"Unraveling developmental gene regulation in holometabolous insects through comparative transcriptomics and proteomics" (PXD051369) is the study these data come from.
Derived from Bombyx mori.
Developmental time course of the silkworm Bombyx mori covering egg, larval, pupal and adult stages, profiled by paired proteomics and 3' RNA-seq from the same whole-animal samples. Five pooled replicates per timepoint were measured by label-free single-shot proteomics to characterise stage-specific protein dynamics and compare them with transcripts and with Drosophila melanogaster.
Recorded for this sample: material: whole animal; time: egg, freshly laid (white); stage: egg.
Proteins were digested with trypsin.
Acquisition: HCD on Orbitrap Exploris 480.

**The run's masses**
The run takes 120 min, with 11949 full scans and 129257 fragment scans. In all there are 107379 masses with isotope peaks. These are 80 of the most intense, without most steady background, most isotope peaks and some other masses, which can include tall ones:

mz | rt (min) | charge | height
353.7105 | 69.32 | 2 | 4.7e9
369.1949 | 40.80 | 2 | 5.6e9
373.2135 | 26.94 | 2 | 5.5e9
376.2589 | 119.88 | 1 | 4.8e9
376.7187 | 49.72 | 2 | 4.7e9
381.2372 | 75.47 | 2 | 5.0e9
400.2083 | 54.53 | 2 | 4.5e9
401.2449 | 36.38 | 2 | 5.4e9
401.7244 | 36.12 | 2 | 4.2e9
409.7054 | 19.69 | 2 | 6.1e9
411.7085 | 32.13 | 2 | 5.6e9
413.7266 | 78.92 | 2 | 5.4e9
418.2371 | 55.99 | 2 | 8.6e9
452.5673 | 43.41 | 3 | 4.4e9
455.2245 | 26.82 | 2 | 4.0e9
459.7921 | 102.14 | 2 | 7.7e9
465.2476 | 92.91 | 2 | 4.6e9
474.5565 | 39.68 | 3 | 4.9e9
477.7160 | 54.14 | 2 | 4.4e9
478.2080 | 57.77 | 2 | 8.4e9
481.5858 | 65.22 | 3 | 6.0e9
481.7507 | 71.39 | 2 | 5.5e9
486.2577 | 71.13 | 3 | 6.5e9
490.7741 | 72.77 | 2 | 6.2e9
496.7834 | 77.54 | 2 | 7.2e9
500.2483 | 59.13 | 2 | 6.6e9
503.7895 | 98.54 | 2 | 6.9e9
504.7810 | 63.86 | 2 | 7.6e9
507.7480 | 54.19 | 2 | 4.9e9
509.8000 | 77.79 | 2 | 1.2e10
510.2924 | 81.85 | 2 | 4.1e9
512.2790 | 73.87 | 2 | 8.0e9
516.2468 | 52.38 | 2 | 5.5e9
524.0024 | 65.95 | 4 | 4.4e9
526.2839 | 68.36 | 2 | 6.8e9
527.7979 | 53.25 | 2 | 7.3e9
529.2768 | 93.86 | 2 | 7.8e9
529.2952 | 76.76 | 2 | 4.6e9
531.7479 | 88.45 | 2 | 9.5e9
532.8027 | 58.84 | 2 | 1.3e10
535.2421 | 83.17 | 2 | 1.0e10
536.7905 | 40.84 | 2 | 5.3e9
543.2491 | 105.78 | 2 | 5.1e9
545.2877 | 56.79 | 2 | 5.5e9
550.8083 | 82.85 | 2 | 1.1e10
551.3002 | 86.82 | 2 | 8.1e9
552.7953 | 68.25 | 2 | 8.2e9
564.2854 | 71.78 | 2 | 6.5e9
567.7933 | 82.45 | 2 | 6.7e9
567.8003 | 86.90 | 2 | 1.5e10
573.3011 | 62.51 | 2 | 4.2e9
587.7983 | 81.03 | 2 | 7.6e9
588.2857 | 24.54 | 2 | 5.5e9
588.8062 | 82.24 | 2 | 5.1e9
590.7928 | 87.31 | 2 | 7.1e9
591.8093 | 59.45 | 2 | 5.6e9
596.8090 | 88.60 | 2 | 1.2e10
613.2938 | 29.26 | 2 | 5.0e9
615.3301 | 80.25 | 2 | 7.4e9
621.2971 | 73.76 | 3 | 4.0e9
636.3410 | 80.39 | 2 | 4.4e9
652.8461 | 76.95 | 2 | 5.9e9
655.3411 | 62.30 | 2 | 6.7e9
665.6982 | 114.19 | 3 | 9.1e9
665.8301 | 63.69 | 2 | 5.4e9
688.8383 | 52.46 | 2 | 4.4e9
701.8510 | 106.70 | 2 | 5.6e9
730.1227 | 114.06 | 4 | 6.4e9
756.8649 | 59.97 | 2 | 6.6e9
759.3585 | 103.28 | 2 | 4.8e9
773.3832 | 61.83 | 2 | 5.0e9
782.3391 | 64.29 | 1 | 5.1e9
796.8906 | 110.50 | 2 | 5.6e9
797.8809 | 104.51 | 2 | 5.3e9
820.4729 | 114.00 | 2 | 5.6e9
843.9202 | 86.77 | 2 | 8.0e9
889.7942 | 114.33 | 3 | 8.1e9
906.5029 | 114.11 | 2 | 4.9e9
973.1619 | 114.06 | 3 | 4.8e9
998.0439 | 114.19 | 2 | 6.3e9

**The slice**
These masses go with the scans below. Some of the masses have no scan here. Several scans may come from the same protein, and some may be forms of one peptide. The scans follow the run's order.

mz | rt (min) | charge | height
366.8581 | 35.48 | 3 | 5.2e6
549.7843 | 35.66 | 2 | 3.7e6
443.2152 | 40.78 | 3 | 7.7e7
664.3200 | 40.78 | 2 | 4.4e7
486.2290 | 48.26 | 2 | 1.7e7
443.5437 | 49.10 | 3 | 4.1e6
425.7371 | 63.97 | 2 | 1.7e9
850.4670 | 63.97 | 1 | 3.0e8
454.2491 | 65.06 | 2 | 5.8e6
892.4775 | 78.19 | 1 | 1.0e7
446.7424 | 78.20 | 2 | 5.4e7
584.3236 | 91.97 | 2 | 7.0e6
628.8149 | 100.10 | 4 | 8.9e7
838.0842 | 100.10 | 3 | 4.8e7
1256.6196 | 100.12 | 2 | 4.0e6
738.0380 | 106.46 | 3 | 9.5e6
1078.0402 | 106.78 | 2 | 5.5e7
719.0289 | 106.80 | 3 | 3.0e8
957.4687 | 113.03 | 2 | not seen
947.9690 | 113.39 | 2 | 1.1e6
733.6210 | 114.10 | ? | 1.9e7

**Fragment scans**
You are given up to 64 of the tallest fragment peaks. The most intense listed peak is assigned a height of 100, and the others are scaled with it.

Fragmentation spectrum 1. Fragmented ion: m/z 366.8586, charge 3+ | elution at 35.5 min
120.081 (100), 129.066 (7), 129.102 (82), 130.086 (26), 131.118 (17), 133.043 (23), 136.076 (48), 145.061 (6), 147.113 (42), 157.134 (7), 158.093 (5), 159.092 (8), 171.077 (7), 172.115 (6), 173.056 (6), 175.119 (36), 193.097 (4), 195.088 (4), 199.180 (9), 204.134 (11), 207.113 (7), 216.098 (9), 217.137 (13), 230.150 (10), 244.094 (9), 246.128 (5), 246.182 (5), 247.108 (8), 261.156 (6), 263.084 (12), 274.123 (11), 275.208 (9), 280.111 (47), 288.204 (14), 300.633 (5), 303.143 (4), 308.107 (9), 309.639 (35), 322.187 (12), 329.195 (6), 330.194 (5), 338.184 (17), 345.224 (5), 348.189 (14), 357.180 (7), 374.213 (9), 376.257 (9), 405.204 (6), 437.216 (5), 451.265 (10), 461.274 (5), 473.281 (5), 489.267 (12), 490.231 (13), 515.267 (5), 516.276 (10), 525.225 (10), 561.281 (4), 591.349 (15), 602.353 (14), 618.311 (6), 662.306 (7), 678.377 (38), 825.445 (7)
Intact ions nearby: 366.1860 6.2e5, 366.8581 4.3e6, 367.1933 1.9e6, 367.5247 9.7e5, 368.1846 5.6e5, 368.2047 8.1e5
Candidates, best first: {"IC(cam)FSTNTKK": 0.99}
Protein: Apolipophorin protein (I, G1UIS8)
Identified fragments:
120.081 100 imm(F)
129.066 7 ?
129.102 82 y1-H2O
130.086 26 y1-NH3
131.118 17 ?
133.043 23 imm(C(cam))
136.076 48 ?
145.061 6 ?
147.113 42 y1
157.134 7 ?
158.093 5 ?
159.092 8 ?
171.077 7 ?
172.115 6 ?
173.056 6 ?
175.119 36 ?
193.097 4 ?
195.088 4 ?
199.180 9 ?
204.134 11 ?
207.113 7 ?
216.098 9 ?
217.137 13 ?
230.150 10 ?
244.094 9 ?
246.128 5 a2
246.182 5 ?
247.108 8 ?
261.156 6 ?
263.084 12 ?
274.123 11 b2
275.208 9 y2
280.111 47 ?
288.204 14 ?
300.633 5 ?
303.143 4 ?
308.107 9 ?
309.639 35 ?
322.187 12 ?
329.195 6 ?
330.194 5 ?
338.184 17 ?
345.224 5 ?
348.189 14 ?
357.180 7 ?
374.213 9 ?
376.257 9 y3
405.204 6 ?
437.216 5 ?
451.265 10 ?
461.274 5 ?
473.281 5 ?
489.267 12 ?
490.231 13 ?
515.267 5 ?
516.276 10 ?
525.225 10 ?
561.281 4 ?
591.349 15 y5
602.353 14 ?
618.311 6 ?
662.306 7 ?
678.377 38 y6
825.445 7 y7

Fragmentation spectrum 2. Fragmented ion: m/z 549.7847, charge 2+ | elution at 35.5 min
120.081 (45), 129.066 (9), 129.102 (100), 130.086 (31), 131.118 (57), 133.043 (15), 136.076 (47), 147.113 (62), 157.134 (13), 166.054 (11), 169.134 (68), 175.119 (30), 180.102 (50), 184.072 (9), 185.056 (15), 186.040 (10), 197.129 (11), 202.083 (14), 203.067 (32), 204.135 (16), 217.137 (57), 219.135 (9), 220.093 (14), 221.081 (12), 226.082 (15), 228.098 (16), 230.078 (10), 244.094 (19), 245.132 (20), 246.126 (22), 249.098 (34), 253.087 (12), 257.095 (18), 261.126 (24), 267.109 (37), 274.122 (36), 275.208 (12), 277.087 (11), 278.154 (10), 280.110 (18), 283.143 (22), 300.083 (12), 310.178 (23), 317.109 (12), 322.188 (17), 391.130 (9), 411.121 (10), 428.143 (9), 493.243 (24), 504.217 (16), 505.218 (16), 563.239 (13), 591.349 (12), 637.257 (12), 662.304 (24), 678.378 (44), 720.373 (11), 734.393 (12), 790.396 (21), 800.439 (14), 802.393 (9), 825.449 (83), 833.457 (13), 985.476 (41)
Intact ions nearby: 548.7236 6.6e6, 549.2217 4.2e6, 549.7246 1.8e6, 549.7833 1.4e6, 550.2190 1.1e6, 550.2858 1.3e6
Same neutral mass as scan 1, in a different charge state and at about the same time. Shared peaks include that scan's b2, y1, y2, y5, y6 and y7.
Candidates, best first: {"IC(cam)FSTNTKK": 0.99}
Protein: Apolipophorin protein (I, G1UIS8)
Identified fragments:
120.081 45 imm(F)
129.066 9 ?
129.102 100 y1-H2O
130.086 31 y1-NH3
131.118 57 ?
133.043 15 imm(C(cam))
136.076 47 ?
147.113 62 y1
157.134 13 ?
166.054 11 ?
169.134 68 ?
175.119 30 ?
180.102 50 ?
184.072 9 ?
185.056 15 ?
186.040 10 ?
197.129 11 ?
202.083 14 ?
203.067 32 ?
204.135 16 ?
217.137 57 ?
219.135 9 ?
220.093 14 ?
221.081 12 ?
226.082 15 ?
228.098 16 ?
230.078 10 ?
244.094 19 ?
245.132 20 ?
246.126 22 a2
249.098 34 ?
253.087 12 ?
257.095 18 ?
261.126 24 ?
267.109 37 ?
274.122 36 b2
275.208 12 y2
277.087 11 ?
278.154 10 ?
280.110 18 ?
283.143 22 ?
300.083 12 ?
310.178 23 ?
317.109 12 ?
322.188 17 ?
391.130 9 ?
411.121 10 ?
428.143 9 ?
493.243 24 y8(2+)
504.217 16 ?
505.218 16 ?
563.239 13 ?
591.349 12 y5
637.257 12 ?
662.304 24 ?
678.378 44 y6
720.373 11 ?
734.393 12 ?
790.396 21 ?
800.439 14 ?
802.393 9 ?
825.449 83 y7
833.457 13 ?
985.476 41 y8

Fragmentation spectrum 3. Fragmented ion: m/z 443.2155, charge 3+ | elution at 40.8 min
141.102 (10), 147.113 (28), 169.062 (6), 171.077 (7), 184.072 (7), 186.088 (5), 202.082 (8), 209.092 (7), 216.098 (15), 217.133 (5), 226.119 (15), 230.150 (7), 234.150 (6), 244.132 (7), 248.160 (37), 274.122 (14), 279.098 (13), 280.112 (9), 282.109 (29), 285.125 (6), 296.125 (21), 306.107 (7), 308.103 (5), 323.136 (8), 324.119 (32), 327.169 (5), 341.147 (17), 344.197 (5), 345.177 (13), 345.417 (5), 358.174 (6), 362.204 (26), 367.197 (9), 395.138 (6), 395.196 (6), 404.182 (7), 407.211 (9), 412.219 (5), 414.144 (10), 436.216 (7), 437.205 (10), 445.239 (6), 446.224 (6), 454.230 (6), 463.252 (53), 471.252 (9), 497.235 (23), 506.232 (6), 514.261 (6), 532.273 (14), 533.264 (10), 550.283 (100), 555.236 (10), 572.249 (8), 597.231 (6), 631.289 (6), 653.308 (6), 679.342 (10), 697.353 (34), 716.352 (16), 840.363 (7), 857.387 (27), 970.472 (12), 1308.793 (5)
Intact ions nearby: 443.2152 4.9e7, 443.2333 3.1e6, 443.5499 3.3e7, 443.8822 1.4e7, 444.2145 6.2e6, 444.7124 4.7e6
Candidates, best first: {"NDKIC(cam)FSTNTK": 0.99}
Protein: Apolipophorin protein (I, G1UIS8)
Identified fragments:
141.102 10 ?
147.113 28 y1
169.062 6 ?
171.077 7 b3-NH3(2+)
184.072 7 ?
186.088 5 ?
202.082 8 a2
209.092 7 ?
216.098 15 int(TN)
217.133 5 ?
226.119 15 ?
230.150 7 y2-H2O
234.150 6 ?
244.132 7 int(DK)
248.160 37 y2
274.122 14 int(IC(cam))
279.098 13 ?
280.112 9 ?
282.109 29 ?
285.125 6 ?
296.125 21 ?
306.107 7 ?
308.103 5 ?
323.136 8 ?
324.119 32 ?
327.169 5 ?
341.147 17 b3-NH3
344.197 5 y3-H2O
345.177 13 y3-NH3
345.417 5 ?
358.174 6 b3
362.204 26 y3
367.197 9 ?
395.138 6 int(C(cam)FS)
395.196 6 ?
404.182 7 ?
407.211 9 ?
412.219 5 ?
414.144 10 ?
436.216 7 ?
437.205 10 ?
445.239 6 y4-H2O
446.224 6 y4-NH3
454.230 6 b4-NH3
463.252 53 y4
471.252 9 b4
497.235 23 ?
506.232 6 ?
514.261 6 ?
532.273 14 y5-H2O
533.264 10 y5-NH3
550.283 100 y5
555.236 10 ?
572.249 8 ?
597.231 6 ?
631.289 6 b5
653.308 6 ?
679.342 10 y6-H2O
697.353 34 y6
716.352 16 ?
840.363 7 y7-NH3
857.387 27 y7
970.472 12 y8
1308.793 5 ?

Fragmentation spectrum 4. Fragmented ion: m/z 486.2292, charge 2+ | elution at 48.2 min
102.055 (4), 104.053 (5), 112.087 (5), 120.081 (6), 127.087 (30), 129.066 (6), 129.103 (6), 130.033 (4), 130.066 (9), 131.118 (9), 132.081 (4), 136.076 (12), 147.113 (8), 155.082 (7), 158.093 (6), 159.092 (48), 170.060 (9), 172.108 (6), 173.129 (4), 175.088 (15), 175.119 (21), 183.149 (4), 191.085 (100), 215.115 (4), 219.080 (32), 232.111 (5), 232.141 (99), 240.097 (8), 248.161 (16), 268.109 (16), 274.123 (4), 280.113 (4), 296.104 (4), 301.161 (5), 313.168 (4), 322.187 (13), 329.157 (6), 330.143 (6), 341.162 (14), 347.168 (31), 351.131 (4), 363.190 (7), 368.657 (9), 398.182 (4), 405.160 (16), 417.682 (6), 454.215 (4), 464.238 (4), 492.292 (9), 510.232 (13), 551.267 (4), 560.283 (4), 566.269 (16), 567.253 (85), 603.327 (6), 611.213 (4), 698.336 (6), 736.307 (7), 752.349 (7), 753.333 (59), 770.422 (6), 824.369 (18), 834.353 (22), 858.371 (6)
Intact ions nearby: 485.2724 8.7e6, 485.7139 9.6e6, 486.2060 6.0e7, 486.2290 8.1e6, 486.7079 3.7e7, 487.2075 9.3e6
Relative to scan 1, this peptide measures about 127.11 Da lighter. The peaks in common include that scan's b2 and y1. Moved by the same mass: that scan's y5 to 464.238 (y4 here), y6 to 551.267 (y5 here), y7 to 698.336 (y6 here).
Candidates, best first: {"IC(cam)FSTN(deam)TK": 0.90}
Protein: Apolipophorin protein (I, G1UIS8)
Identified fragments:
102.055 4 ?
104.053 5 ?
112.087 5 ?
120.081 6 imm(F)
127.087 30 ?
129.066 6 ?
129.103 6 y1-H2O
130.033 4 ?
130.066 9 ?
131.118 9 ?
132.081 4 ?
136.076 12 ?
147.113 8 y1
155.082 7 ?
158.093 6 ?
159.092 48 ?
170.060 9 ?
172.108 6 ?
173.129 4 ?
175.088 15 ?
175.119 21 ?
183.149 4 ?
191.085 100 ?
215.115 4 ?
219.080 32 ?
232.111 5 ?
232.141 99 ?
240.097 8 ?
248.161 16 y2
268.109 16 ?
274.123 4 b2
280.113 4 ?
296.104 4 ?
301.161 5 ?
313.168 4 ?
322.187 13 ?
329.157 6 ?
330.143 6 ?
341.162 14 y6-NH3(2+)
347.168 31 ?
351.131 4 ?
363.190 7 y3
368.657 9 ?
398.182 4 ?
405.160 16 ?
417.682 6 ?
454.215 4 ?
464.238 4 y4
492.292 9 ?
510.232 13 ?
551.267 4 y5
560.283 4 ?
566.269 16 ?
567.253 85 ?
603.327 6 ?
611.213 4 ?
698.336 6 y6
736.307 7 ?
752.349 7 ?
753.333 59 ?
770.422 6 ?
824.369 18 ?
834.353 22 ?
858.371 6 y7

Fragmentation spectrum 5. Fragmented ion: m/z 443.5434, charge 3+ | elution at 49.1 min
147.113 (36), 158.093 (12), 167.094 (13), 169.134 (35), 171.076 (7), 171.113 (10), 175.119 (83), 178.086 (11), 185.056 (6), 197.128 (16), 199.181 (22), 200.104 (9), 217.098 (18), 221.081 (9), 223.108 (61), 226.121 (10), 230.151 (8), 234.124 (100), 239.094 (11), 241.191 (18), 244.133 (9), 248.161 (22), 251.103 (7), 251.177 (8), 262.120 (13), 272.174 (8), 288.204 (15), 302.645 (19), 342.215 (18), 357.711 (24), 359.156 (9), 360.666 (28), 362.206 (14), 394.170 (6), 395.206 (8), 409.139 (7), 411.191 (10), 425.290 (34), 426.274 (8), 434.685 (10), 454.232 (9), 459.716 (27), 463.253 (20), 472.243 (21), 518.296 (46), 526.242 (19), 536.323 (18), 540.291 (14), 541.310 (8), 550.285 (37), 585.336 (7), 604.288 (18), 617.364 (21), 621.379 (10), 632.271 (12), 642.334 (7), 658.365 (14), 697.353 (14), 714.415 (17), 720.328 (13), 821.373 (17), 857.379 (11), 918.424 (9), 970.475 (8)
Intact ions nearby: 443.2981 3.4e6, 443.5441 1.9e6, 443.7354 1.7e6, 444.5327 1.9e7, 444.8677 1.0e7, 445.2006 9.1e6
Against scan 3, this peptide measures about 0.98 Da heavier. The peaks in common include that scan's y1, y2, y3, y4, y5, y6, y7 and y8. Moved by the same mass: that scan's b3 to 359.156, b4 to 472.243, b5 to 632.271.
Candidates, best first: {"N(deam)DKIC(cam)FSTNTK": 0.98}
Protein: Apolipophorin protein (I, G1UIS8)
Identified fragments:
147.113 36 y1
158.093 12 ?
167.094 13 ?
169.134 35 ?
171.076 7 b3-H2O(2+)
171.113 10 ?
175.119 83 ?
178.086 11 ?
185.056 6 ?
197.128 16 ?
199.181 22 ?
200.104 9 ?
217.098 18 ?
221.081 9 ?
223.108 61 ?
226.121 10 ?
230.151 8 y2-H2O
234.124 100 ?
239.094 11 ?
241.191 18 ?
244.133 9 ?
248.161 22 y2
251.103 7 ?
251.177 8 ?
262.120 13 ?
272.174 8 ?
288.204 15 ?
302.645 19 ?
342.215 18 ?
357.711 24 ?
359.156 9 b3
360.666 28 ?
362.206 14 y3
394.170 6 ?
395.206 8 ?
409.139 7 ?
411.191 10 ?
425.290 34 ?
426.274 8 ?
434.685 10 ?
454.232 9 b4-H2O
459.716 27 ?
463.253 20 y4
472.243 21 b4
518.296 46 ?
526.242 19 ?
536.323 18 ?
540.291 14 ?
541.310 8 ?
550.285 37 y5
585.336 7 ?
604.288 18 ?
617.364 21 ?
621.379 10 ?
632.271 12 b5
642.334 7 ?
658.365 14 ?
697.353 14 y6
714.415 17 ?
720.328 13 ?
821.373 17 ?
857.379 11 y7
918.424 9 ?
970.475 8 y8

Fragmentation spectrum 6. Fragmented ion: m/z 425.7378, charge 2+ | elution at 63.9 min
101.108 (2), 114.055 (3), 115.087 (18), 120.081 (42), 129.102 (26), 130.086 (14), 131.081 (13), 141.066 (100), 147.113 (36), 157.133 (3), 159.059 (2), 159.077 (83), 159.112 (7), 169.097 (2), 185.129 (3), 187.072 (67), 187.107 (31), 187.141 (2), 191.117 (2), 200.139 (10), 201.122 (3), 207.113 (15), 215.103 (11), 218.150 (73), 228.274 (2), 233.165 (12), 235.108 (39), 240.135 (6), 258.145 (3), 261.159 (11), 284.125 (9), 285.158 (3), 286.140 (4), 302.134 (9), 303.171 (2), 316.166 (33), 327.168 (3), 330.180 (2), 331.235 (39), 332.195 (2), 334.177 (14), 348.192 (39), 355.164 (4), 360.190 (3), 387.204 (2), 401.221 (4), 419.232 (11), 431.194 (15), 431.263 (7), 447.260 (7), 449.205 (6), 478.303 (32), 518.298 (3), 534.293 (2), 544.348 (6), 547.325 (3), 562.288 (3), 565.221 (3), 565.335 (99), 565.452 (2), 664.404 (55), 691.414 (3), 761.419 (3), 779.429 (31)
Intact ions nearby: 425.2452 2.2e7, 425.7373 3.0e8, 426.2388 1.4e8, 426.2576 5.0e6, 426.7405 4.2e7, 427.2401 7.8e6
Candidates, best first: {"ADVSFLAK": 0.99}
Protein: Apolipophorin protein (I, G1UIS8)
Identified fragments:
101.108 2 imm(K)
114.055 3 ?
115.087 18 ?
120.081 42 imm(F)
129.102 26 y1-H2O
130.086 14 y1-NH3
131.081 13 ?
141.066 100 ?
147.113 36 y1
157.133 3 int(LA-CO)
159.059 2 ?
159.077 83 a2
159.112 7 int(VS-CO)
169.097 2 int(VS-H2O)
185.129 3 int(LA)
187.072 67 b2
187.107 31 int(VS)
187.141 2 ?
191.117 2 ?
200.139 10 y2-H2O
201.122 3 y2-NH3
207.113 15 int(SF-CO)
215.103 11 int(DV)
218.150 73 y2
228.274 2 ?
233.165 12 int(FL-CO)
235.108 39 int(SF)
240.135 6 ?
258.145 3 a3
261.159 11 int(FL)
284.125 9 int(DVS-H2O)
285.158 3 ?
286.140 4 b3
302.134 9 int(DVS)
303.171 2 ?
316.166 33 int(VSF-H2O)
327.168 3 ?
330.180 2 int(SFL-H2O)
331.235 39 y3
332.195 2 int(FLA)
334.177 14 int(VSF)
348.192 39 int(SFL)
355.164 4 b4-H2O
360.190 3 ?
387.204 2 ?
401.221 4 ?
419.232 11 int(SFLA)
431.194 15 ?
431.263 7 ?
447.260 7 int(VSFL)
449.205 6 int(DVSF)
478.303 32 y4
518.298 3 ?
534.293 2 ?
544.348 6 ?
547.325 3 y5-H2O
562.288 3 ?
565.221 3 ?
565.335 99 y5
565.452 2 ?
664.404 55 y6
691.414 3 ?
761.419 3 y7-H2O
779.429 31 y7

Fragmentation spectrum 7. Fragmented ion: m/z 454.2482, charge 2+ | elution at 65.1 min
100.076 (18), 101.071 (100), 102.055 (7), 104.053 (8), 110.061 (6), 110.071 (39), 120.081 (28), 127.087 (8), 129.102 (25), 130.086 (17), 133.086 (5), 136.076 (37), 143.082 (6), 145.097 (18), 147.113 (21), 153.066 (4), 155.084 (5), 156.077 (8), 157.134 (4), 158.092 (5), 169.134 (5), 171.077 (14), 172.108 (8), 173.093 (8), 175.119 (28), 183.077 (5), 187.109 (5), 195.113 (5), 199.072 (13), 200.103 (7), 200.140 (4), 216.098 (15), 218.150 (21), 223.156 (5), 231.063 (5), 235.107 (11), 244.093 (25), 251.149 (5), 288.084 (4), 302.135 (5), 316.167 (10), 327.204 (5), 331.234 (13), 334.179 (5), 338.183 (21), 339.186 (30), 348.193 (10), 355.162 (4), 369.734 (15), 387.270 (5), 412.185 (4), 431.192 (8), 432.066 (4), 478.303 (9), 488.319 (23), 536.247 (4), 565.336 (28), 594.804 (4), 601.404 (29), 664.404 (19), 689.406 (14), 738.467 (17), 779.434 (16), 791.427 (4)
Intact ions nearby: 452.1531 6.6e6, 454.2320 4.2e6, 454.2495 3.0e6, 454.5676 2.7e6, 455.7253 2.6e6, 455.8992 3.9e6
Against scan 6, the neutral mass is about 57.02 Da heavier. Recurring here: scan 6's y1, y2, y3, y4, y5, y6 and y7. Moved by the same mass: that scan's b2 to 244.093.
Candidates, best first: {"(cam)-ADVSFLAK": 0.85}
Protein: Apolipophorin protein (I, G1UIS8)
Identified fragments:
100.076 18 ?
101.071 100 a1
102.055 7 ?
104.053 8 ?
110.061 6 ?
110.071 39 ?
120.081 28 imm(F)
127.087 8 ?
129.102 25 y1-H2O
130.086 17 y1-NH3
133.086 5 ?
136.076 37 ?
143.082 6 ?
145.097 18 ?
147.113 21 y1
153.066 4 ?
155.084 5 ?
156.077 8 ?
157.134 4 ?
158.092 5 ?
169.134 5 ?
171.077 14 ?
172.108 8 ?
173.093 8 ?
175.119 28 ?
183.077 5 ?
187.109 5 ?
195.113 5 ?
199.072 13 ?
200.103 7 ?
200.140 4 y2-H2O
216.098 15 a2
218.150 21 y2
223.156 5 ?
231.063 5 ?
235.107 11 ?
244.093 25 b2
251.149 5 ?
288.084 4 ?
302.135 5 int(DVS)
316.167 10 int(VSF-H2O)
327.204 5 ?
331.234 13 y3
334.179 5 int(VSF)
338.183 21 ?
339.186 30 ?
348.193 10 int(SFL)
355.162 4 ?
369.734 15 ?
387.270 5 ?
412.185 4 b4-H2O
431.192 8 ?
432.066 4 ?
478.303 9 y4
488.319 23 ?
536.247 4 ?
565.336 28 y5
594.804 4 ?
601.404 29 ?
664.404 19 y6
689.406 14 ?
738.467 17 ?
779.434 16 y7
791.427 4 ?

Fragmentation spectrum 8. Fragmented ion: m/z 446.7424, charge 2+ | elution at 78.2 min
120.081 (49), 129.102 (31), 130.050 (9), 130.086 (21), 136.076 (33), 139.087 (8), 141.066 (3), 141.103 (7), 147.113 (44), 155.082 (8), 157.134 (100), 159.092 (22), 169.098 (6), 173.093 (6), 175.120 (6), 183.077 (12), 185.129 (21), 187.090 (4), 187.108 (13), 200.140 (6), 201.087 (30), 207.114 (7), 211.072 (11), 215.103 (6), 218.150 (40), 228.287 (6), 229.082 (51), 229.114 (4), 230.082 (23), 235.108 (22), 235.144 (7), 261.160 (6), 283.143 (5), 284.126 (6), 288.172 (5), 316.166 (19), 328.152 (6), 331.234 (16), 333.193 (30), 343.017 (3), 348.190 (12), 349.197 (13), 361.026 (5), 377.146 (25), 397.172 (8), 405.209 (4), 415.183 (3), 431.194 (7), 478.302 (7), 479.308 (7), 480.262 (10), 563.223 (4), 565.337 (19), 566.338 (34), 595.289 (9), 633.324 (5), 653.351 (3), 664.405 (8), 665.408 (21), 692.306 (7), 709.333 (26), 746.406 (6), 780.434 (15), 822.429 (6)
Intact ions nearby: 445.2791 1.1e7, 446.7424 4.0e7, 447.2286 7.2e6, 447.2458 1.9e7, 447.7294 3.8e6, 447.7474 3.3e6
Relative to scan 7, the neutral mass is about 15.01 Da lighter. Recurring here: that scan's y1, y2, y3, y4, y5 and y6. Moved by the same mass: that scan's b2 to 229.082.
Candidates, best first: {"(ac)-ADVSFLAK": 0.85}
Protein: Apolipophorin protein (I, G1UIS8)
Identified fragments:
120.081 49 imm(F)
129.102 31 y1-H2O
130.050 9 ?
130.086 21 y1-NH3
136.076 33 ?
139.087 8 ?
141.066 3 ?
141.103 7 ?
147.113 44 y1
155.082 8 ?
157.134 100 ?
159.092 22 ?
169.098 6 ?
173.093 6 ?
175.120 6 ?
183.077 12 ?
185.129 21 ?
187.090 4 ?
187.108 13 ?
200.140 6 y2-H2O
201.087 30 a2
207.114 7 ?
211.072 11 b2-H2O
215.103 6 ?
218.150 40 y2
228.287 6 ?
229.082 51 b2
229.114 4 ?
230.082 23 ?
235.108 22 ?
235.144 7 ?
261.160 6 ?
283.143 5 ?
284.126 6 ?
288.172 5 ?
316.166 19 ?
328.152 6 b3
331.234 16 y3
333.193 30 ?
343.017 3 ?
348.190 12 int(SFL)
349.197 13 ?
361.026 5 ?
377.146 25 ?
397.172 8 b4-H2O
405.209 4 ?
415.183 3 b4
431.194 7 ?
478.302 7 y4
479.308 7 ?
480.262 10 ?
563.223 4 ?
565.337 19 y5
566.338 34 ?
595.289 9 ?
633.324 5 ?
653.351 3 ?
664.405 8 y6
665.408 21 ?
692.306 7 ?
709.333 26 ?
746.406 6 ?
780.434 15 ?
822.429 6 ?

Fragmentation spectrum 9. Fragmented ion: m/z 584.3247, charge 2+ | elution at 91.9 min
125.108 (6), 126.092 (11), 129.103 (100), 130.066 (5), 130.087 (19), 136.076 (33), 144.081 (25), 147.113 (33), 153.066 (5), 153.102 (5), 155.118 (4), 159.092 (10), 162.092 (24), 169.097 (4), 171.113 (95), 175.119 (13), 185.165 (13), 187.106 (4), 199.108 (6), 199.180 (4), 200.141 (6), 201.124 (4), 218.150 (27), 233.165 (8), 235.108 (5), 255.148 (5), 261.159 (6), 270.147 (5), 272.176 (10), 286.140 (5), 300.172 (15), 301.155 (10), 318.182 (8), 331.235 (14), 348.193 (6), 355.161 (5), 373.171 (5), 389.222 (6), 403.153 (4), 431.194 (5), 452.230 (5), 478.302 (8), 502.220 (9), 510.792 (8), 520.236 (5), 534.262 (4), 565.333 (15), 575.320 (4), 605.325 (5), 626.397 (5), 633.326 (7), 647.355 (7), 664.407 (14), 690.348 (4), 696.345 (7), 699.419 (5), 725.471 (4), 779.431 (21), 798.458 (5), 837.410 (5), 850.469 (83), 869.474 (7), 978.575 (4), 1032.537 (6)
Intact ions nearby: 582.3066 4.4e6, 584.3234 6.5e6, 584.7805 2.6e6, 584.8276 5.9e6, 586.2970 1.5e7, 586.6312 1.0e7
Compared with scan 8, the neutral mass is about 275.16 Da heavier. Recurring here: that scan's y1, y2, y3, y4, y5 and y6. Shifted by that mass: scan 8's b4 to 690.348 (b6 here).
Candidates, best first: {"(ac)-FKADVSFLAK": 0.85}
Protein: Apolipophorin protein (I, G1UIS8)
Identified fragments:
125.108 6 ?
126.092 11 ?
129.103 100 y1-H2O
130.066 5 ?
130.087 19 y1-NH3
136.076 33 ?
144.081 25 ?
147.113 33 y1
153.066 5 ?
153.102 5 ?
155.118 4 ?
159.092 10 ?
162.092 24 a1
169.097 4 ?
171.113 95 ?
175.119 13 ?
185.165 13 ?
187.106 4 ?
199.108 6 ?
199.180 4 ?
200.141 6 y2-H2O
201.124 4 y2-NH3
218.150 27 y2
233.165 8 ?
235.108 5 ?
255.148 5 ?
261.159 6 ?
270.147 5 ?
272.176 10 ?
286.140 5 int(ADV)
300.172 15 b2-H2O
301.155 10 b2-NH3
318.182 8 b2
331.235 14 y3
348.193 6 int(SFL)
355.161 5 ?
373.171 5 int(ADVS)
389.222 6 b3
403.153 4 ?
431.194 5 ?
452.230 5 ?
478.302 8 y4
502.220 9 ?
510.792 8 ?
520.236 5 ?
534.262 4 ?
565.333 15 y5
575.320 4 p-H2O(2+)
605.325 5 ?
626.397 5 ?
633.326 7 ?
647.355 7 ?
664.407 14 y6
690.348 4 b6
696.345 7 ?
699.419 5 ?
725.471 4 ?
779.431 21 y7
798.458 5 ?
837.410 5 b7
850.469 83 y8
869.474 7 ?
978.575 4 ?
1032.537 6 ?

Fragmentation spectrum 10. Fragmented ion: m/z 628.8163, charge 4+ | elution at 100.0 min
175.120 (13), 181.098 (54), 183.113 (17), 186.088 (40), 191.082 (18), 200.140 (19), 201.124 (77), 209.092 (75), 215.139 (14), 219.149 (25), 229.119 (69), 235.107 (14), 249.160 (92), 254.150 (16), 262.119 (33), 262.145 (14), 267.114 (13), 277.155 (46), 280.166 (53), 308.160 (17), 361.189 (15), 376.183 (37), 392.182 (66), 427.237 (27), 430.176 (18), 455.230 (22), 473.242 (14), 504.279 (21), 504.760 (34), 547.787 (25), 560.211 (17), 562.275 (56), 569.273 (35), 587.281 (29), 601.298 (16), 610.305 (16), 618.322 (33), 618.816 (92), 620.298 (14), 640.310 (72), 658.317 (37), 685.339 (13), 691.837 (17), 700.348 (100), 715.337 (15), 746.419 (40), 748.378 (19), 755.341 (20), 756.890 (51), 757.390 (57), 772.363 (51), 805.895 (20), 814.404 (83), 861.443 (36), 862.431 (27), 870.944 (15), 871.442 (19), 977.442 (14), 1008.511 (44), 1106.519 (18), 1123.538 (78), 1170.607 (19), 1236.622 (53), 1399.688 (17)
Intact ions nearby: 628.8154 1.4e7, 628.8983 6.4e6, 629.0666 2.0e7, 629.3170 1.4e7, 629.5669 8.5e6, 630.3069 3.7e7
Candidates, best first: {"EPVFNANIDLYLDFDKNKNDK": 0.99}
Protein: Apolipophorin protein (I, G1UIS8)
Identified fragments:
175.120 13 ?
181.098 54 ?
183.113 17 ?
186.088 40 int(NA)
191.082 18 ?
200.140 19 ?
201.124 77 int(ID-CO)
209.092 75 b2-H2O
215.139 14 ?
219.149 25 ?
229.119 69 int(ID)
235.107 14 ?
249.160 92 int(LY-CO)
254.150 16 ?
262.119 33 int(FN)
262.145 14 ?
267.114 13 ?
277.155 46 int(LY)
280.166 53 ?
308.160 17 b3-H2O
361.189 15 int(VFN)
376.183 37 y3
392.182 66 int(DLY)
427.237 27 ?
430.176 18 ?
455.230 22 b4-H2O
473.242 14 b4
504.279 21 y4
504.760 34 y8(2+)
547.787 25 ?
560.211 17 ?
562.275 56 y9(2+)
569.273 35 b5-H2O
587.281 29 b5
601.298 16 y5-NH3
610.305 16 y10-NH3(2+)
618.322 33 y5
618.816 92 y10(2+)
620.298 14 ?
640.310 72 b6-H2O
658.317 37 b6
685.339 13 ?
691.837 17 y11-NH3(2+)
700.348 100 y11(2+)
715.337 15 ?
746.419 40 y6
748.378 19 y12-NH3(2+)
755.341 20 b7-NH3
756.890 51 y12(2+)
757.390 57 y12(2+) M+1
772.363 51 b7
805.895 20 y13-NH3(2+)
814.404 83 y13(2+)
861.443 36 y7
862.431 27 y14-NH3(2+)
870.944 15 y14(2+)
871.442 19 y14(2+) M+1
977.442 14 ?
1008.511 44 y8
1106.519 18 y9-NH3
1123.538 78 y9
1170.607 19 ?
1236.622 53 y10
1399.688 17 y11

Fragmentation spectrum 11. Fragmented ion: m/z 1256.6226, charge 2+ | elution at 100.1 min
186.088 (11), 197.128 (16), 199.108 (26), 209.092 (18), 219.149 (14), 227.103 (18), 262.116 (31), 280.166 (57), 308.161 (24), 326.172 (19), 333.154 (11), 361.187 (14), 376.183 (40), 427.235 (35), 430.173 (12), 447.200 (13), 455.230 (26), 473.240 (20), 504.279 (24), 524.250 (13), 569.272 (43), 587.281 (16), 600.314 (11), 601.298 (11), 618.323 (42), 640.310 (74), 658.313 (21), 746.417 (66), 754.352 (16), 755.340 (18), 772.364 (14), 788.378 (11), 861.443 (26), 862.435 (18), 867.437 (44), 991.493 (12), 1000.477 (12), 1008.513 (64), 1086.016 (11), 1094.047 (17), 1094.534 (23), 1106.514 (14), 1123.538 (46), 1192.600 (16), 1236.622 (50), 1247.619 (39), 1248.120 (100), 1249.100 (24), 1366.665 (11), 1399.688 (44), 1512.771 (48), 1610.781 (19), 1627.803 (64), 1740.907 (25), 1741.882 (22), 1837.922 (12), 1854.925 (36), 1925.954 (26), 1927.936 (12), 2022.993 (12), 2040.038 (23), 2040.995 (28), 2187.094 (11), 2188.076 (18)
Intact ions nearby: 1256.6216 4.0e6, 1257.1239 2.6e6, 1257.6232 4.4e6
Same neutral mass as scan 10, at another charge and at about the same time. Shared peaks include that scan's y4, y5, y6, y7, y8, y9, y10 and y11.
Candidates, best first: {"EPVFNANIDLYLDFDKNKNDK": 0.99}
Protein: Apolipophorin protein (I, G1UIS8)
Identified fragments:
186.088 11 int(NA)
197.128 16 int(PV)
199.108 26 a2
209.092 18 b2-H2O
219.149 14 ?
227.103 18 b2
262.116 31 ?
280.166 57 ?
308.161 24 b3-H2O
326.172 19 b3
333.154 11 int(FNA)
361.187 14 int(VFN)
376.183 40 y3
427.235 35 ?
430.173 12 ?
447.200 13 int(FNAN)
455.230 26 b4-H2O
473.240 20 b4
504.279 24 y4
524.250 13 ?
569.272 43 b5-H2O
587.281 16 b5
600.314 11 y5-H2O
601.298 11 y5-NH3
618.323 42 y5
640.310 74 b6-H2O
658.313 21 ?
746.417 66 y6
754.352 16 b7-H2O
755.340 18 b7-NH3
772.364 14 b7
788.378 11 ?
861.443 26 y7
862.435 18 y14-NH3(2+)
867.437 44 b8-H2O
991.493 12 y8-NH3
1000.477 12 b9
1008.513 64 y8
1086.016 11 ?
1094.047 17 y18(2+)
1094.534 23 ?
1106.514 14 y9-NH3
1123.538 46 y9
1192.600 16 ?
1236.622 50 y10
1247.619 39 p-H2O(2+)
1248.120 100 p-NH3(2+)
1249.100 24 ?
1366.665 11 ?
1399.688 44 y11
1512.771 48 y12
1610.781 19 y13-NH3
1627.803 64 y13
1740.907 25 ?
1741.882 22 ?
1837.922 12 ?
1854.925 36 y15
1925.954 26 y16
1927.936 12 ?
2022.993 12 y17-NH3
2040.038 23 ?
2040.995 28 ?
2187.094 11 y18
2188.076 18 ?

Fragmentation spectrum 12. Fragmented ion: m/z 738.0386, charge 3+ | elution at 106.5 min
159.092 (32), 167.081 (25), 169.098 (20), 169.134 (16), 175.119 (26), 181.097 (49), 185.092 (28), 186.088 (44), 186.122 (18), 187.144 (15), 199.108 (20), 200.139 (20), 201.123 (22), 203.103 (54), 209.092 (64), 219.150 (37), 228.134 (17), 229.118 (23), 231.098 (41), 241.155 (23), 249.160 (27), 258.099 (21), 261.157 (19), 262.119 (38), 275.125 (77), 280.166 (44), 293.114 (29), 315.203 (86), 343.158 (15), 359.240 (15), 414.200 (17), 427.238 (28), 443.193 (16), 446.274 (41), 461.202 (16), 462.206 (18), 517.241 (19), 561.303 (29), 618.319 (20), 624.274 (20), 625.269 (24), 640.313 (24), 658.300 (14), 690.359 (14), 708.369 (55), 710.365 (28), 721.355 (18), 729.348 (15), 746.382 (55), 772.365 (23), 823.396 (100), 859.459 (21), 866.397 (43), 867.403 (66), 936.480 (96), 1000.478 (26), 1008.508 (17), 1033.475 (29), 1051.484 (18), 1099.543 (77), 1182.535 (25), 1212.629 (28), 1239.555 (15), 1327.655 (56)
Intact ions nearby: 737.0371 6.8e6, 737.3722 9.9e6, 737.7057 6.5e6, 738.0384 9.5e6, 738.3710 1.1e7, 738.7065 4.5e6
Against scan 11, the neutral mass is about 300.14 Da lighter. Recurring here: that scan's b7 and b9. Moved by the same mass: that scan's y6 to 446.274 (y3 here), y7 to 561.303 (y4 here), y8 to 708.369 (y5 here), y9 to 823.396 (y6 here), y10 to 936.480 (y7 here).
Candidates, best first: {"EPVFNANIDLYLDFDK(cam)NK": 0.85}
Protein: Apolipophorin protein (I, G1UIS8)
Identified fragments:
159.092 32 ?
167.081 25 ?
169.098 20 ?
169.134 16 ?
175.119 26 ?
181.097 49 ?
185.092 28 ?
186.088 44 ?
186.122 18 ?
187.144 15 ?
199.108 20 a2
200.139 20 ?
201.123 22 ?
203.103 54 ?
209.092 64 b2-H2O
219.150 37 ?
228.134 17 ?
229.118 23 ?
231.098 41 ?
241.155 23 ?
249.160 27 ?
258.099 21 ?
261.157 19 y2
262.119 38 ?
275.125 77 ?
280.166 44 ?
293.114 29 ?
315.203 86 ?
343.158 15 ?
359.240 15 ?
414.200 17 int(ANID)
427.238 28 ?
443.193 16 ?
446.274 41 y3
461.202 16 ?
462.206 18 ?
517.241 19 ?
561.303 29 y4
618.319 20 ?
624.274 20 ?
625.269 24 ?
640.313 24 b6-H2O
658.300 14 ?
690.359 14 y5-H2O
708.369 55 y5
710.365 28 ?
721.355 18 ?
729.348 15 ?
746.382 55 ?
772.365 23 b7
823.396 100 y6
859.459 21 ?
866.397 43 ?
867.403 66 ?
936.480 96 y7
1000.478 26 b9
1008.508 17 ?
1033.475 29 ?
1051.484 18 ?
1099.543 77 y8
1182.535 25 ?
1212.629 28 y9
1239.555 15 ?
1327.655 56 y10

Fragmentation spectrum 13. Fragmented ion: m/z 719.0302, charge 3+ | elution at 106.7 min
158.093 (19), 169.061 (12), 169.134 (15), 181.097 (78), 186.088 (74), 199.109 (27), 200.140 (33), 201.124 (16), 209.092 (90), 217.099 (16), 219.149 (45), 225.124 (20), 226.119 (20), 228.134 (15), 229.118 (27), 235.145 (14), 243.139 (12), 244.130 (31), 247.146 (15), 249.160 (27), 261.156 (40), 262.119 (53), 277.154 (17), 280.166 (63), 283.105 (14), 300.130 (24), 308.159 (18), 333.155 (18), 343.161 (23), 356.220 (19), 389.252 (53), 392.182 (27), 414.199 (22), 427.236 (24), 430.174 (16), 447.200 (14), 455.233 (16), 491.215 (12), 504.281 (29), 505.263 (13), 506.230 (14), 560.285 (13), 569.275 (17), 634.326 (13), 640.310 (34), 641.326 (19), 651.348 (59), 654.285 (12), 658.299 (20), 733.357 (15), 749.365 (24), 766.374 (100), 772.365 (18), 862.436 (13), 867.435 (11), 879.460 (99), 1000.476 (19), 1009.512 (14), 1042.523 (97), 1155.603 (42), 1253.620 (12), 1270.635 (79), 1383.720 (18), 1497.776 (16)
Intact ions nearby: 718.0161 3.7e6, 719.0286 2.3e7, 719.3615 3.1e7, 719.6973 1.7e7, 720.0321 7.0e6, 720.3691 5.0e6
Relative to scan 12, the neutral mass is about 57.03 Da lighter. The peaks in common include that scan's b7, b9 and y2. Shifted by that mass: scan 12's y3 to 389.252, y4 to 504.281, y5 to 651.348, y6 to 766.374, y7 to 879.460.
Candidates, best first: {"EPVFNANIDLYLDFDKNK": 0.99}
Protein: Apolipophorin protein (I, G1UIS8)
Identified fragments:
158.093 19 int(NA-CO)
169.061 12 ?
169.134 15 ?
181.097 78 ?
186.088 74 int(NA)
199.109 27 a2
200.140 33 int(NI-CO)
201.124 16 int(ID-CO)
209.092 90 b2-H2O
217.099 16 ?
219.149 45 int(VF-CO)
225.124 20 ?
226.119 20 ?
228.134 15 int(NI)
229.118 27 int(ID)
235.145 14 ?
243.139 12 ?
244.130 31 y2-NH3
247.146 15 int(VF)
249.160 27 int(LY-CO)
261.156 40 y2
262.119 53 int(FN)
277.154 17 int(LY)
280.166 63 ?
283.105 14 ?
300.130 24 int(NAN)
308.159 18 b3-H2O
333.155 18 int(FNA)
343.161 23 int(NID)
356.220 19 ?
389.252 53 y3
392.182 27 int(DLY)
414.199 22 int(ANID)
427.236 24 ?
430.174 16 ?
447.200 14 int(FNAN)
455.233 16 b4-H2O
491.215 12 int(LDFD)
504.281 29 y4
505.263 13 ?
506.230 14 int(DFDK)
560.285 13 ?
569.275 17 b5-H2O
634.326 13 y5-NH3
640.310 34 b6-H2O
641.326 19 ?
651.348 59 y5
654.285 12 ?
658.299 20 ?
733.357 15 ?
749.365 24 ?
766.374 100 y6
772.365 18 b7
862.436 13 y7-NH3
867.435 11 b8-H2O
879.460 99 y7
1000.476 19 b9
1009.512 14 ?
1042.523 97 y8
1155.603 42 y9
1253.620 12 ?
1270.635 79 y10
1383.720 18 y11
1497.776 16 ?

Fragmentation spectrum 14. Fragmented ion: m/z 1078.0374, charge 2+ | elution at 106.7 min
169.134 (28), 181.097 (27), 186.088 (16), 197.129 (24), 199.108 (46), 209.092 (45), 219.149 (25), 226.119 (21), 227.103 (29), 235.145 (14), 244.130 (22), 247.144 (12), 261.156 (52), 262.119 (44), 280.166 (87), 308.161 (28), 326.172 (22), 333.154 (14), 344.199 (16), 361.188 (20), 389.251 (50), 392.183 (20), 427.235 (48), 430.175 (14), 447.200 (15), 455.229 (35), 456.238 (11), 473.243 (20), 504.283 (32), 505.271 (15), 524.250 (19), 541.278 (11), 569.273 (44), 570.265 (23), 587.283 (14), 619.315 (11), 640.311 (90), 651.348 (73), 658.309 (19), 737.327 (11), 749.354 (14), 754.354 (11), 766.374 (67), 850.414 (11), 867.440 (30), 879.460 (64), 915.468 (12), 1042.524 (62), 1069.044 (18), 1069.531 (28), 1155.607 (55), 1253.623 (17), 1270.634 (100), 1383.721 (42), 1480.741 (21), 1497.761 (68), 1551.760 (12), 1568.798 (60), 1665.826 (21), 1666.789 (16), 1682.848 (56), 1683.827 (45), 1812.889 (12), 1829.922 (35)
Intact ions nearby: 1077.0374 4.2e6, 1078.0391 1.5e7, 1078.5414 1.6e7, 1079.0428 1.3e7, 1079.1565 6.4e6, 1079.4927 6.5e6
Same neutral mass as scan 13, in a different charge state and at about the same time. Recurring here: scan 13's y4, y5, y6, y7, y8, y9, y10 and y11.
Candidates, best first: {"EPVFNANIDLYLDFDKNK": 0.99}
Protein: Apolipophorin protein (I, G1UIS8)
Identified fragments:
169.134 28 int(PV-CO)
181.097 27 ?
186.088 16 int(NA)
197.129 24 int(PV)
199.108 46 a2
209.092 45 b2-H2O
219.149 25 int(VF-CO)
226.119 21 ?
227.103 29 b2
235.145 14 ?
244.130 22 y2-NH3
247.144 12 int(VF)
261.156 52 y2
262.119 44 int(FN)
280.166 87 ?
308.161 28 b3-H2O
326.172 22 b3
333.154 14 int(FNA)
344.199 16 int(PVF)
361.188 20 int(VFN)
389.251 50 y3
392.183 20 int(DLY)
427.235 48 ?
430.175 14 ?
447.200 15 int(FNAN)
455.229 35 b4-H2O
456.238 11 ?
473.243 20 b4
504.283 32 y4
505.271 15 ?
524.250 19 ?
541.278 11 ?
569.273 44 b5-H2O
570.265 23 ?
587.283 14 b5
619.315 11 ?
640.311 90 b6-H2O
651.348 73 y5
658.309 19 ?
737.327 11 ?
749.354 14 y6-NH3
754.354 11 b7-H2O
766.374 67 y6
850.414 11 ?
867.440 30 b8-H2O
879.460 64 y7
915.468 12 ?
1042.524 62 y8
1069.044 18 p-H2O(2+)
1069.531 28 p-NH3(2+)
1155.607 55 y9
1253.623 17 ?
1270.634 100 y10
1383.721 42 y11
1480.741 21 y12-NH3
1497.761 68 y12
1551.760 12 y13-NH3
1568.798 60 y13
1665.826 21 y14-NH3
1666.789 16 ?
1682.848 56 y14
1683.827 45 ?
1812.889 12 y15-NH3
1829.922 35 y15

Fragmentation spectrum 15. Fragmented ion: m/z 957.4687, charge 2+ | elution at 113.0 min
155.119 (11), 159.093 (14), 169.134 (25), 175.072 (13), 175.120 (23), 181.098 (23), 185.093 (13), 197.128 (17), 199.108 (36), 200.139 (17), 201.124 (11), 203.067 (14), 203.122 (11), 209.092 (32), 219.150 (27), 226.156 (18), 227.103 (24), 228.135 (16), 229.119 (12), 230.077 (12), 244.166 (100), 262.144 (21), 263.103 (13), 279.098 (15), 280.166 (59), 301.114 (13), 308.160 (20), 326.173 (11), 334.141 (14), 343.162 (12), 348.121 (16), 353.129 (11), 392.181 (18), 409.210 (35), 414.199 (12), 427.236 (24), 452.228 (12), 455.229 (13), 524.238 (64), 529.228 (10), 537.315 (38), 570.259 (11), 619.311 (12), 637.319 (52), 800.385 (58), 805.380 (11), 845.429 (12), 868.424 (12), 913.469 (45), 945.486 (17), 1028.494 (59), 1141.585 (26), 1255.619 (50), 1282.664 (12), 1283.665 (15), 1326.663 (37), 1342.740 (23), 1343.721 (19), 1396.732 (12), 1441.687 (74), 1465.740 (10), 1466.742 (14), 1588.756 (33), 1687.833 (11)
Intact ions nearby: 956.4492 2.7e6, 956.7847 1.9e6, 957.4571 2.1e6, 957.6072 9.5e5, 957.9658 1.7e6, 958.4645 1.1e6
Relative to scan 14, this peptide measures about 241.14 Da lighter. The peaks in common include scan 14's b2 and b3. Moved by the same mass: scan 14's y14 to 1441.687 (y12 here), y15 to 1588.756 (y13 here).
Candidates, best first: {"EPVFN(deam)ANIDLYLDFDK": 0.90}
Protein: Apolipophorin protein (I, G1UIS8)
Identified fragments:
155.119 11 ?
159.093 14 ?
169.134 25 int(PV-CO)
175.072 13 ?
175.120 23 ?
181.098 23 ?
185.093 13 ?
197.128 17 int(PV)
199.108 36 a2
200.139 17 int(NI-CO)
201.124 11 int(ID-CO)
203.067 14 ?
203.122 11 ?
209.092 32 b2-H2O
219.150 27 ?
226.156 18 ?
227.103 24 b2
228.135 16 int(NI)
229.119 12 int(ID)
230.077 12 ?
244.166 100 ?
262.144 21 y2
263.103 13 int(FN(deam))
279.098 15 ?
280.166 59 ?
301.114 13 int(N(deam)AN)
308.160 20 b3-H2O
326.173 11 b3
334.141 14 int(FN(deam)A)
343.162 12 int(NID)
348.121 16 ?
353.129 11 ?
392.181 18 y3-NH3
409.210 35 y3
414.199 12 int(N(deam)ANI)
427.236 24 ?
452.228 12 ?
455.229 13 b4-H2O
524.238 64 y4
529.228 10 ?
537.315 38 ?
570.259 11 b5-H2O
619.311 12 y5-H2O
637.319 52 y5
800.385 58 y6
805.380 11 ?
845.429 12 ?
868.424 12 b8-H2O
913.469 45 y7
945.486 17 ?
1028.494 59 y8
1141.585 26 y9
1255.619 50 y10
1282.664 12 ?
1283.665 15 ?
1326.663 37 y11
1342.740 23 ?
1343.721 19 ?
1396.732 12 ?
1441.687 74 y12
1465.740 10 ?
1466.742 14 ?
1588.756 33 y13
1687.833 11 y14

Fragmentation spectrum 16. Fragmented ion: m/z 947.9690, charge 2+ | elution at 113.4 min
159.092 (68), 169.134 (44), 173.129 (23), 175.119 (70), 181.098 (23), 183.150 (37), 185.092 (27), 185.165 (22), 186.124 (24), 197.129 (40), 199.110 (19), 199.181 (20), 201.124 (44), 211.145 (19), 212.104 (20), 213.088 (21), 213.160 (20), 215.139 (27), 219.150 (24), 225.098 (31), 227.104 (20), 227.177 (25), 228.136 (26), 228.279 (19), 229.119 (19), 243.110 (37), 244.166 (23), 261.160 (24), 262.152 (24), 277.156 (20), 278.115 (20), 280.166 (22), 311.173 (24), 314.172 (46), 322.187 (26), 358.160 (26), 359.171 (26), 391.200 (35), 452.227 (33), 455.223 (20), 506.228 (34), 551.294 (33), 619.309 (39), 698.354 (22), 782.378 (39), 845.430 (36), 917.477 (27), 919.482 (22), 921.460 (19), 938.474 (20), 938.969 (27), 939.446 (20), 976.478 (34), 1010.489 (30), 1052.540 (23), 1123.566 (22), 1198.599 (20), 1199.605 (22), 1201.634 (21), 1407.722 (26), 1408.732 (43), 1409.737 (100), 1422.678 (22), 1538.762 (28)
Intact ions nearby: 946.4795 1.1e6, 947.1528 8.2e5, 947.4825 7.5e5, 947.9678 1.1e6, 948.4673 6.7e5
Candidates, best first: {"EPVFNANIDLYLDFD(-h2o)K": 0.40}
Protein: Apolipophorin protein (I, G1UIS8), if the peptide is right
Identified fragments:
159.092 68 ?
169.134 44 ?
173.129 23 ?
175.119 70 ?
181.098 23 ?
183.150 37 ?
185.092 27 ?
185.165 22 ?
186.124 24 ?
197.129 40 ?
199.110 19 a2
199.181 20 ?
201.124 44 ?
211.145 19 ?
212.104 20 ?
213.088 21 ?
213.160 20 ?
215.139 27 ?
219.150 24 ?
225.098 31 ?
227.104 20 b2
227.177 25 ?
228.136 26 ?
228.279 19 ?
229.119 19 ?
243.110 37 ?
244.166 23 ?
261.160 24 ?
262.152 24 ?
277.156 20 ?
278.115 20 ?
280.166 22 ?
311.173 24 ?
314.172 46 ?
322.187 26 ?
358.160 26 ?
359.171 26 ?
391.200 35 y3
452.227 33 ?
455.223 20 ?
506.228 34 y4
551.294 33 ?
619.309 39 y5
698.354 22 ?
782.378 39 y6
845.430 36 ?
917.477 27 ?
919.482 22 ?
921.460 19 ?
938.474 20 ?
938.969 27 p-H2O(2+)
939.446 20 p-NH3(2+)
976.478 34 ?
1010.489 30 y8
1052.540 23 ?
1123.566 22 y9
1198.599 20 ?
1199.605 22 ?
1201.634 21 ?
1407.722 26 ?
1408.732 43 ?
1409.737 100 ?
1422.678 22 ?
1538.762 28 ?

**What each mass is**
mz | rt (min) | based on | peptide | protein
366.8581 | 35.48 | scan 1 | IC(cam)FSTNTKK | I
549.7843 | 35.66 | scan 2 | IC(cam)FSTNTKK | I
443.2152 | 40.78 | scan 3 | NDKIC(cam)FSTNTK | I
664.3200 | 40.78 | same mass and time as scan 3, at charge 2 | NDKIC(cam)FSTNTK | I
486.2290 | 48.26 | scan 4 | IC(cam)FSTN(deam)TK | I
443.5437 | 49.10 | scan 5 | N(deam)DKIC(cam)FSTNTK | I
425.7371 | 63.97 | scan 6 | ADVSFLAK | I
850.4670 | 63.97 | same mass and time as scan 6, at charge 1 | ADVSFLAK | I
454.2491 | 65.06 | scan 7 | (cam)-ADVSFLAK | I
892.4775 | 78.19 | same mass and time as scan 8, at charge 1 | (ac)-ADVSFLAK | I
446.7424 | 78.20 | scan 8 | (ac)-ADVSFLAK | I
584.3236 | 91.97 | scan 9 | (ac)-FKADVSFLAK | I
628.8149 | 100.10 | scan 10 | EPVFNANIDLYLDFDKNKNDK | I
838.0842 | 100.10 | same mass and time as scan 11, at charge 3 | EPVFNANIDLYLDFDKNKNDK | I
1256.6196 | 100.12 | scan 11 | EPVFNANIDLYLDFDKNKNDK | I
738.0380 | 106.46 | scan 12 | EPVFNANIDLYLDFDK(cam)NK | I
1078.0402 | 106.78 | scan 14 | EPVFNANIDLYLDFDKNK | I
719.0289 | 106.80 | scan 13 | EPVFNANIDLYLDFDKNK | I
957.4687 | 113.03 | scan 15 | EPVFN(deam)ANIDLYLDFDK | I
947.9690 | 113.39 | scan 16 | EPVFNANIDLYLDFD(-h2o)K (only a guess) | I, if the peptide is right
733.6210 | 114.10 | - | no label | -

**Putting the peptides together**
- Scans 1, 2, 3, 4, 5, 6, 7, 8, 9, 10, 11, 12, 13, 14 and 15: 8 peptides of Apolipophorin protein (I, G1UIS8). These scans cover residues 1460-1499 of its 3317 residues. Scan 16 may belong here too.